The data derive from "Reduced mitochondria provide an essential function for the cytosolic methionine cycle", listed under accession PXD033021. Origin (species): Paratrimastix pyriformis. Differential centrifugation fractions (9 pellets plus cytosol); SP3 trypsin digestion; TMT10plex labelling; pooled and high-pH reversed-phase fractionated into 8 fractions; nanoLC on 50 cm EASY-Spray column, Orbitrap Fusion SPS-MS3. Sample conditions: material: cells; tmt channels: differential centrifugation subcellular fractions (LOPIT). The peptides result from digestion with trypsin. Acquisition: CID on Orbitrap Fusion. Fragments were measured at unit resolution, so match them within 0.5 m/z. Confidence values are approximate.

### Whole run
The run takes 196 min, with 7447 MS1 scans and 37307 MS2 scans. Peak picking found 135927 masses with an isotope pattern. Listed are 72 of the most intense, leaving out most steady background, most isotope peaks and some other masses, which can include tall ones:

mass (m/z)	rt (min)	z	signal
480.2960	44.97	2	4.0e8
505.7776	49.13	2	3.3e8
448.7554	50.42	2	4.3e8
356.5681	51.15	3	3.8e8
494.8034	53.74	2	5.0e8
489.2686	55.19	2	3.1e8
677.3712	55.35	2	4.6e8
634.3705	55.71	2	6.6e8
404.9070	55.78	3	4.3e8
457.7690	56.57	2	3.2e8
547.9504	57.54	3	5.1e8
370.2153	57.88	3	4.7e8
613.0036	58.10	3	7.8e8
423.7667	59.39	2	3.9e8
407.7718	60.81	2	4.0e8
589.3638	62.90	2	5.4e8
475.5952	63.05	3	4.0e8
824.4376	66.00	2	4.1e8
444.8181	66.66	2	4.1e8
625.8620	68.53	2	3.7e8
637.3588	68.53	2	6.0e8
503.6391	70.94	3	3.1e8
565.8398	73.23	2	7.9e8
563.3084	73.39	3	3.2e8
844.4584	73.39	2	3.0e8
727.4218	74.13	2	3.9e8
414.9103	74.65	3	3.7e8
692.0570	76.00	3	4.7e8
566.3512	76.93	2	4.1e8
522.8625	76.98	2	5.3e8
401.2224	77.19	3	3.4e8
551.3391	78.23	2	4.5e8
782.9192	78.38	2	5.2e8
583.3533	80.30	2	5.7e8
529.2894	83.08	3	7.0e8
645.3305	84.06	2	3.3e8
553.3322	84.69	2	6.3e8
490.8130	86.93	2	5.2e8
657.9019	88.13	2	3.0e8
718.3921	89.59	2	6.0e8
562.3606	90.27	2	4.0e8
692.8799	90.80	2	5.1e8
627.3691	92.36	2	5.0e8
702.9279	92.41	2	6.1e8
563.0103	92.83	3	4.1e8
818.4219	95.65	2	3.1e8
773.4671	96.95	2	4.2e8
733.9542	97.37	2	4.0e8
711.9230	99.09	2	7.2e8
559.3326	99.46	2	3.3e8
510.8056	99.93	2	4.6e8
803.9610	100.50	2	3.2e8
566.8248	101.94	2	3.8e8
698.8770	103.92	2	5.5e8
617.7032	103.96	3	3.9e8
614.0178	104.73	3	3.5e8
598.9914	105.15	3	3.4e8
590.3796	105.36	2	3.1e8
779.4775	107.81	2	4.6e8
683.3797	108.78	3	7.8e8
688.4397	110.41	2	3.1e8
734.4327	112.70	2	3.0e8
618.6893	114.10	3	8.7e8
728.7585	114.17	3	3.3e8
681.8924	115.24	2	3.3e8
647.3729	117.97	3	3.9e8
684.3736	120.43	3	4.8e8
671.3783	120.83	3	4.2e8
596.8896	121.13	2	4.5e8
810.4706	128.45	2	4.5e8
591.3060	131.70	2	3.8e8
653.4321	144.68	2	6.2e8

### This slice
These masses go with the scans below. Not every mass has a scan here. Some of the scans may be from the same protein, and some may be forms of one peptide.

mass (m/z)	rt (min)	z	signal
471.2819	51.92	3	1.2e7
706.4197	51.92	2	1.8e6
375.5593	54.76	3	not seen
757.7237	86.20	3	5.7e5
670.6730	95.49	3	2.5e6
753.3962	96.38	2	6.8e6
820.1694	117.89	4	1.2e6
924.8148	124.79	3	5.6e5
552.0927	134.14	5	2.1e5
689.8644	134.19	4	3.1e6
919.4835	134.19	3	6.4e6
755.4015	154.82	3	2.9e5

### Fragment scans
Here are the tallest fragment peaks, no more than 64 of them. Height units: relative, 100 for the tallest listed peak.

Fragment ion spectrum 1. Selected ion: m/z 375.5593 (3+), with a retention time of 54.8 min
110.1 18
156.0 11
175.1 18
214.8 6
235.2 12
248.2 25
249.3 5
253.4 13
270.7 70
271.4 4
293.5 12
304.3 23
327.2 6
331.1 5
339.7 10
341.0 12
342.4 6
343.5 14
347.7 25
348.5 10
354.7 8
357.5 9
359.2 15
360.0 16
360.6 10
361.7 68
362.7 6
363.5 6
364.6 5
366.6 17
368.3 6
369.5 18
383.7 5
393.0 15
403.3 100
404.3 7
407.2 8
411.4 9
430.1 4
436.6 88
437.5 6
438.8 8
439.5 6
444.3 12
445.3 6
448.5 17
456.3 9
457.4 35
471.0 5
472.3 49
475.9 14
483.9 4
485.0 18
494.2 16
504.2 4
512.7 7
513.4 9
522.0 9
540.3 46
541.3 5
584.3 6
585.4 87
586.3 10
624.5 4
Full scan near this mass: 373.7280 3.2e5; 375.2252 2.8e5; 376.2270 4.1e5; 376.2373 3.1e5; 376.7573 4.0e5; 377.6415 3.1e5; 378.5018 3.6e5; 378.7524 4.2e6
Best hit: [TMT6plex]-EILHVER, near certain, 99%
Source protein: Citrate lyase alpha chain (PAPYR_9652, A0ABQ8U7X2)
Peak assignments:
110.1  imm. H
175.1  y1+
270.7  y4++
304.3  y2+
327.2  y5++
331.1  a1+
359.2  b1+
361.7  b4++
383.7  y6++
403.3  y3+
404.3  y3+ isotope
411.4  b5++
444.3  a2+
472.3  b2+
475.9  b6++
540.3  y4+
541.3  y4+ isotope
585.4  b3+
586.3  b3+ isotope

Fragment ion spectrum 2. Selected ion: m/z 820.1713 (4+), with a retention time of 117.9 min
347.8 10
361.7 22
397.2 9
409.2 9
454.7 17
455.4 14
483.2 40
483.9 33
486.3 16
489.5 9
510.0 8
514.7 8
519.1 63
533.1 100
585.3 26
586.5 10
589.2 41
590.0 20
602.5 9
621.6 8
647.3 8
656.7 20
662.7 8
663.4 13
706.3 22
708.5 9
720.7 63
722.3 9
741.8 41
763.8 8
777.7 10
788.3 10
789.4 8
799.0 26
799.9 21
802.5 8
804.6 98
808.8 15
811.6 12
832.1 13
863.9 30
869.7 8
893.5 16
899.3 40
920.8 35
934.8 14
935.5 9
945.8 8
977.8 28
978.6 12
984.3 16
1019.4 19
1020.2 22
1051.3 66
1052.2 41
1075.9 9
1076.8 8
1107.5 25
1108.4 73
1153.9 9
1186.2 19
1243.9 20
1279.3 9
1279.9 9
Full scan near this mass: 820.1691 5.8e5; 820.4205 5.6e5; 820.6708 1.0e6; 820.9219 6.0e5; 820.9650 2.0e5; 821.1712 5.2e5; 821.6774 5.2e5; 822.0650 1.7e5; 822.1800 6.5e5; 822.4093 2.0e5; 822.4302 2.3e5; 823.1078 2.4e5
Best hit: [TMT6plex]-AGQVHADGVIFDIEDAVAPDM[Oxidation]K[TMT6plex]DYAR, near certain, 99%
Source protein: Citrate lyase alpha chain (PAPYR_9652, A0ABQ8U7X2)
Peak assignments:
361.7  b5++
397.2  b6++
409.2  y3+
454.7  b7++
483.2  b8++
486.3  b3+
514.7  y6++
533.1  b9++
585.3  b4+
586.5  b4+ isotope
589.2  b10++
720.7  b12++
722.3  b5+
799.0  y12++
863.9  y13++
899.3  b15++
934.8  b16++
977.8  y15++
984.3  b17++
1051.3  y16++
1107.5  y17++

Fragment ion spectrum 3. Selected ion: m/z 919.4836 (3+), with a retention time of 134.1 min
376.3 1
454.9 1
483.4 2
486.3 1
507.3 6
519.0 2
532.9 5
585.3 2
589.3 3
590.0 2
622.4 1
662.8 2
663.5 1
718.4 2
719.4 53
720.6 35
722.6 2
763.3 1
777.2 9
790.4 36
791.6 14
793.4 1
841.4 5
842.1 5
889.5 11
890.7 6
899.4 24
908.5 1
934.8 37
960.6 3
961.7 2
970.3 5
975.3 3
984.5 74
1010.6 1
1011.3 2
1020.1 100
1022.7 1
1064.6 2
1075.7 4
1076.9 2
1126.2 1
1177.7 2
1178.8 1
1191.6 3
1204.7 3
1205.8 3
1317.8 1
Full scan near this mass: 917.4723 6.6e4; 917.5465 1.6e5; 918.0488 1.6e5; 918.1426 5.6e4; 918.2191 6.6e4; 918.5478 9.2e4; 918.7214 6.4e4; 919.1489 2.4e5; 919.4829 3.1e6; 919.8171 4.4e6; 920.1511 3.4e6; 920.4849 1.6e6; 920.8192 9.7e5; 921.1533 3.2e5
Compared with scan 2, the neutral mass is about 521.23 Da lighter. Recurring here: that scan's b9++, b10++, b15++, b16++ and b17++.
Best hit: [TMT6plex]-AGQVHADGVIFDIEDAVAPDMK[TMT6plex], near certain, 99%
Source protein: Citrate lyase alpha chain (PAPYR_9652, A0ABQ8U7X2)
Peak assignments:
507.3  y2+
532.9  b9++
589.3  b10++
719.4  y4+
777.2  b13++
790.4  y5+ or y12++
841.4  b14++
889.5  y6+
890.7  y6+ isotope
899.4  b15++
934.8  b16++
960.6  y7+
961.7  y7+ isotope
975.3  b17-H2O++
984.5  b17++
1064.6  b9+
1075.7  y8+
1076.9  y8+ isotope
1204.7  y9+

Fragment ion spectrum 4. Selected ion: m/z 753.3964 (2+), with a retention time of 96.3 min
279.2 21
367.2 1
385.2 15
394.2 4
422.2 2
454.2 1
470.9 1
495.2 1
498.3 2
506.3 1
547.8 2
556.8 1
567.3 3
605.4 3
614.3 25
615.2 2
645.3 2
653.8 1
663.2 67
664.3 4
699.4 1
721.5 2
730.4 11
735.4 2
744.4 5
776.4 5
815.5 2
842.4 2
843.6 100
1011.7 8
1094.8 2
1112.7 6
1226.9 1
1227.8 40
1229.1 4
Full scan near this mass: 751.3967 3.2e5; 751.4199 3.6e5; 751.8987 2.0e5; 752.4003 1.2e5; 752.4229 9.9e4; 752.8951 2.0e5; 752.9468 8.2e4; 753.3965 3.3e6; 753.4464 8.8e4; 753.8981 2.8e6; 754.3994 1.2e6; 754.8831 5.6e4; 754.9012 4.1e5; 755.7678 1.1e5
Best hit: [TMT6plex]-SHLYIPATDPY, near certain, 99%
Source protein: Citrate lyase alpha chain (PAPYR_9652, A0ABQ8U7X2)
Peak assignments:
279.2  y2+
394.2  y3+
567.3  b3+
605.4  b9-H2O++
614.3  b9++
645.3  y6-H2O+
663.2  y6+
664.3  y6+ isotope
730.4  b4+
744.4  precursor-H2O++
776.4  y7+
843.6  b5+
1011.7  b7+
1112.7  b8+
1227.8  b9+

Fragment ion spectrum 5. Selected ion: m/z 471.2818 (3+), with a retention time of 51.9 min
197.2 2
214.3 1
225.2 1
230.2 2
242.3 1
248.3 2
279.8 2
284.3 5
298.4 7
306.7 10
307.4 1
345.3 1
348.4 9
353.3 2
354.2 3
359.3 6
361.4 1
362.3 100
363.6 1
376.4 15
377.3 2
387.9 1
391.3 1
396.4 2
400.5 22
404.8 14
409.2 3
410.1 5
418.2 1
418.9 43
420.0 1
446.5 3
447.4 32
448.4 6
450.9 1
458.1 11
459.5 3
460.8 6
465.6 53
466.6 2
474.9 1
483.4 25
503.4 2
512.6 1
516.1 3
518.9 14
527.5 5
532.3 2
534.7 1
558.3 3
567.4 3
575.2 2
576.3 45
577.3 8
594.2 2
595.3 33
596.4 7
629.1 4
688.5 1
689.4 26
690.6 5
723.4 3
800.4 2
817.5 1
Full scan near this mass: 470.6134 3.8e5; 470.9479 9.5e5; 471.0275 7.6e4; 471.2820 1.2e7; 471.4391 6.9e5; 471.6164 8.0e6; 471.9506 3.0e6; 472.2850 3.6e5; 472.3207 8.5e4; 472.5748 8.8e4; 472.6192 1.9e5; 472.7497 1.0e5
Best hit: [TMT6plex]-EVHQLEAK[TMT6plex], near certain, 99%
Source protein: Citrate lyase alpha chain (PAPYR_9652, A0ABQ8U7X2)
Peak assignments:
298.4  b3++
362.3  b4++
376.4  y1+
377.3  y1+ isotope
400.5  y5-H2O++
409.2  y5++
418.9  b5++
447.4  y2+
448.4  y2+ isotope
458.1  b2+
465.6  precursor-H2O+++
483.4  b6++
518.9  b7++
527.5  y7++
558.3  y3-H2O+
567.4  a3+
576.3  y3+
595.3  b3+
596.4  b3+ isotope
689.4  y4+
690.6  y4+ isotope
723.4  b4+

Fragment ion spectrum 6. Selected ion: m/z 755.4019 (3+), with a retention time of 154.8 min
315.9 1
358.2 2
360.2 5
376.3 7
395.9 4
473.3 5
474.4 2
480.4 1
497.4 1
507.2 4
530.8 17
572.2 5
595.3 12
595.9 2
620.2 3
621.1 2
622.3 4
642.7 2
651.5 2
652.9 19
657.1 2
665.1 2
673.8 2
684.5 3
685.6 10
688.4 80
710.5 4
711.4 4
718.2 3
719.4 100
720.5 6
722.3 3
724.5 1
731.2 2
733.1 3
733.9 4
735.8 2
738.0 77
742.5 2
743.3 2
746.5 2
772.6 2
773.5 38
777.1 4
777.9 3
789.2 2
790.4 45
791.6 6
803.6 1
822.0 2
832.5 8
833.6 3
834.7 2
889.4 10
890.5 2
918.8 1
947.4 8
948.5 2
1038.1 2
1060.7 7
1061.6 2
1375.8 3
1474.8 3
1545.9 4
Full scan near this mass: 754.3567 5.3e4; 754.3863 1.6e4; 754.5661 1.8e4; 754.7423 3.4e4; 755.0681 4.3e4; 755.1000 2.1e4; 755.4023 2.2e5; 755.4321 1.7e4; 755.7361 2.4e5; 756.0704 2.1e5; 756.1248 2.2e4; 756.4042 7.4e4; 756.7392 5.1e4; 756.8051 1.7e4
Against scan 3, the neutral mass is about 492.25 Da lighter. Shared peaks include that scan's y2+, y4+ and y6+. Shifted by that mass, divided by the ion's charge: that scan's b9+ to 572.2 (b4+ here), b13++ to 530.8 (b8++ here), b14++ to 595.3 (b9++ here), b15++ to 652.9 (b10++ here), b16++ to 688.4 (b11++ here).
Best hit: [TMT6plex]-ADGVIFDIEDAVAPDMK[TMT6plex], near certain, 99%
Source protein: Citrate lyase alpha chain (PAPYR_9652, A0ABQ8U7X2)
Peak assignments:
360.2  y4++
376.3  y1+
395.9  y5++
473.3  b3+
474.4  b3+ isotope
507.2  y2+
530.8  b8++
572.2  b4+
595.3  b9++
622.3  y3+
652.9  b10++
685.6  b5+
688.4  b11++
719.4  y4+
720.5  y4+ isotope
738.0  b12++
773.5  b13++
790.4  y5+
791.6  y5+ isotope
832.5  b6+
833.6  b6+ isotope
889.4  y6+
890.5  y6+ isotope
947.4  b7+
948.5  b7+ isotope
1060.7  b8+
1061.6  b8+ isotope
1375.8  b11+
1474.8  b12+
1545.9  b13+

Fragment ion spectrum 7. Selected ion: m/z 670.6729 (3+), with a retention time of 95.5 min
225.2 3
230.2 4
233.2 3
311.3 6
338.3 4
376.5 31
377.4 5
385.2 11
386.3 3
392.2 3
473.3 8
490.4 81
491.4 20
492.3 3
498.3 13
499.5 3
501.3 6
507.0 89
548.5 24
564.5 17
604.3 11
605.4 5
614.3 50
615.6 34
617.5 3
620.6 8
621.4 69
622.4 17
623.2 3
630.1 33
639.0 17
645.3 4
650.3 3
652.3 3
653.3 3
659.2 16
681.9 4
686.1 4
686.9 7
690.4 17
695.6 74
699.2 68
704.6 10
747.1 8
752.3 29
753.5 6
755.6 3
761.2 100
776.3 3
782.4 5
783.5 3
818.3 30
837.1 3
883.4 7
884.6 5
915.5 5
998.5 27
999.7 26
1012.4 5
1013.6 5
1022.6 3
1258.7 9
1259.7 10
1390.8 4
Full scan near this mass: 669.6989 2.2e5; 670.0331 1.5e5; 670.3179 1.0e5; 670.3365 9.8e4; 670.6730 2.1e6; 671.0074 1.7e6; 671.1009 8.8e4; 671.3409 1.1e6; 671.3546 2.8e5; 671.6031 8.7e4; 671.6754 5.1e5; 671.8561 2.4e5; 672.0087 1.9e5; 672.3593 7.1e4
Best hit: SHLYIPATDPYMMNK[TMT6plex], near certain, 99%
Source protein: Citrate lyase alpha chain (PAPYR_9652, A0ABQ8U7X2)
Peak assignments:
225.2  b2+
311.3  y3++
338.3  b3+
376.5  y1+
377.4  y1+ isotope
473.3  y2-NH3+ or a4+
490.4  y2+
491.4  y2+ isotope
501.3  b4+
507.0  y6++
548.5  b10++
564.5  y7++
604.3  y3-NH3+
605.4  y3-NH3+ isotope
614.3  b5+
621.4  y3+
622.4  y3+ isotope
630.1  b11++
650.3  y9++
695.6  b12++
699.2  y10++
752.3  y4+
753.5  y4+ isotope
755.6  y11++
761.2  b13++
782.4  b7+
783.5  b7+ isotope
818.3  b14++
837.1  y12++
883.4  b8+
884.6  b8+ isotope
915.5  y5+
998.5  b9+
1012.4  y6+
1258.7  b11+

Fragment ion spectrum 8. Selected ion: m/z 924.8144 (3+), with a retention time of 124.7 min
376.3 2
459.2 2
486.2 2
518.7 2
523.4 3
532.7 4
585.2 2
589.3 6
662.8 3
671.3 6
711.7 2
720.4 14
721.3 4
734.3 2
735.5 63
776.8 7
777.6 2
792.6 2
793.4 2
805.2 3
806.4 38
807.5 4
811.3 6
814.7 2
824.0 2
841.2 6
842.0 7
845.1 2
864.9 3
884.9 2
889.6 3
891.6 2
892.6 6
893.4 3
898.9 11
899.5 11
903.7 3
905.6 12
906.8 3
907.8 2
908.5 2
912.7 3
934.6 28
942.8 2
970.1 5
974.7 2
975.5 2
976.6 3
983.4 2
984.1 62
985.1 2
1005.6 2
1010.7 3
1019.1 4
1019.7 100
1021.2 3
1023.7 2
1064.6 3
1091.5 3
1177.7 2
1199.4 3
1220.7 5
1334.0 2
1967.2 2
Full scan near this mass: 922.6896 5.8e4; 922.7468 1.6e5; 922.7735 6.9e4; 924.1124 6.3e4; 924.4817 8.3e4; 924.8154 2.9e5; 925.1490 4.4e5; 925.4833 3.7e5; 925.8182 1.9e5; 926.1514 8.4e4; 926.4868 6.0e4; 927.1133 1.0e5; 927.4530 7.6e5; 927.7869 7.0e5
Relative to scan 3, this peptide measures about 15.99 Da heavier. Shared peaks include scan 3's b9+, b9++, b10++, b13++, b16++ and b17++. Moved by the same mass: scan 3's y2+ to 523.4, y4+ to 735.5, y6+ to 905.6, y7+ to 976.6, y8+ to 1091.5.
Best hit: [TMT6plex]-AGQVHADGVIFDIEDAVAPDM[Oxidation]K[TMT6plex], near certain, 99%
Source protein: Citrate lyase alpha chain (PAPYR_9652, A0ABQ8U7X2)
Peak assignments:
376.3  y1+
523.4  y2+
532.7  b9++
585.2  b4+
589.3  b10++
662.8  b11++
720.4  b12++
735.5  y4+
776.8  b13++
806.4  y5+
807.5  y5+ isotope
898.9  b15++
905.6  y6+
908.5  b7+
934.6  b16++
976.6  y7+
984.1  b17++
1010.7  b18-H2O++
1019.7  b18++
1064.6  b9+
1091.5  y8+
1177.7  b10+
1220.7  y9+
1967.2  b17+

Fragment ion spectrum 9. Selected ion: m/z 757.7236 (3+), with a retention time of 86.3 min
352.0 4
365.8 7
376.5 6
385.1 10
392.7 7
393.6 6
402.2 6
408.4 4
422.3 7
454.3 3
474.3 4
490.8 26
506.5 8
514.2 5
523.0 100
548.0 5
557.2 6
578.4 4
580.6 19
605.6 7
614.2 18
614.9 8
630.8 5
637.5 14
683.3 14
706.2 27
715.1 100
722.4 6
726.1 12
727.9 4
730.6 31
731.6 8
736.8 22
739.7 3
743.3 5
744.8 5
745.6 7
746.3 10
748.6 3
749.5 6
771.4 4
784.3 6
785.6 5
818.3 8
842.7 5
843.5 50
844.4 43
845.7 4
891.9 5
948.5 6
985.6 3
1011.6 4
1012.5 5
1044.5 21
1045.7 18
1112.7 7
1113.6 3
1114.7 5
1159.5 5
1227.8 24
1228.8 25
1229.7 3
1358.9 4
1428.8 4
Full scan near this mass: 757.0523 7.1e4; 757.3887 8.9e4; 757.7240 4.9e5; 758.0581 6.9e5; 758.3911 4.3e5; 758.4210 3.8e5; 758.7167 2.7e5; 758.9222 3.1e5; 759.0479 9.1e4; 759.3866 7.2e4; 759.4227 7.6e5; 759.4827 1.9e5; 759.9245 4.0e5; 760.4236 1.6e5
Against scan 4, the neutral mass is about 765.37 Da heavier. Recurring here: that scan's b4+, b5+, b7+, b8+, b9+ and b9++. Moved by the same mass: that scan's y2+ to 1044.5 (y6+ here), y3+ to 1159.5 (y7+ here), y6+ to 1428.8 (y10+ here).
Best hit: [TMT6plex]-SHLYIPATDPYM[Oxidation]M[Oxidation]NK[TMT6plex], near certain, 99%
Source protein: Citrate lyase alpha chain (PAPYR_9652, A0ABQ8U7X2)
Peak assignments:
376.5  y1+
454.3  b2+
474.3  y5++
506.5  b7++
523.0  y6++
580.6  y7++
614.2  b9++
630.8  y8++
637.5  y3+
706.2  y10-H2O++
715.1  y10++
730.6  b4+
731.6  b4+ isotope
744.8  b11++
771.4  y11++
818.3  b12++
843.5  b5+
948.5  b14++
1011.6  b7+
1044.5  y6+
1112.7  b8+
1113.6  b8+ isotope
1159.5  y7+
1227.8  b9+
1428.8  y10+

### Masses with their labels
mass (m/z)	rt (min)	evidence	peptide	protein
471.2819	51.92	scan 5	[TMT6plex]-EVHQLEAK[TMT6plex]	Citrate lyase alpha chain (A0ABQ8U7X2)
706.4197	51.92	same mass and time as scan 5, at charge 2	[TMT6plex]-EVHQLEAK[TMT6plex]	Citrate lyase alpha chain (A0ABQ8U7X2)
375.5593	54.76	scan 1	[TMT6plex]-EILHVER	Citrate lyase alpha chain (A0ABQ8U7X2)
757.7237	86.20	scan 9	[TMT6plex]-SHLYIPATDPYM[Oxidation]M[Oxidation]NK[TMT6plex]	Citrate lyase alpha chain (A0ABQ8U7X2)
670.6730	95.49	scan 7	SHLYIPATDPYMMNK[TMT6plex]	Citrate lyase alpha chain (A0ABQ8U7X2)
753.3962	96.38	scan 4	[TMT6plex]-SHLYIPATDPY	Citrate lyase alpha chain (A0ABQ8U7X2)
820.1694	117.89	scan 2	[TMT6plex]-AGQVHADGVIFDIEDAVAPDM[Oxidation]K[TMT6plex]DYAR	Citrate lyase alpha chain (A0ABQ8U7X2)
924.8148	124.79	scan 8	[TMT6plex]-AGQVHADGVIFDIEDAVAPDM[Oxidation]K[TMT6plex]	Citrate lyase alpha chain (A0ABQ8U7X2)
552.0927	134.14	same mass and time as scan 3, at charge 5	[TMT6plex]-AGQVHADGVIFDIEDAVAPDMK[TMT6plex]	Citrate lyase alpha chain (A0ABQ8U7X2)
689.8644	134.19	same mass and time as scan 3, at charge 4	[TMT6plex]-AGQVHADGVIFDIEDAVAPDMK[TMT6plex]	Citrate lyase alpha chain (A0ABQ8U7X2)
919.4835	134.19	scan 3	[TMT6plex]-AGQVHADGVIFDIEDAVAPDMK[TMT6plex]	Citrate lyase alpha chain (A0ABQ8U7X2)
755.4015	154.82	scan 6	[TMT6plex]-ADGVIFDIEDAVAPDMK[TMT6plex]	Citrate lyase alpha chain (A0ABQ8U7X2)

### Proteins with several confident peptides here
- Scans 1, 2, 3, 4, 5, 6, 7, 8 and 9: 7 peptides of Citrate lyase alpha chain (PAPYR_9652, A0ABQ8U7X2). These scans cover residues 703-743, 798-805 and 808-814 of its 1005 residues.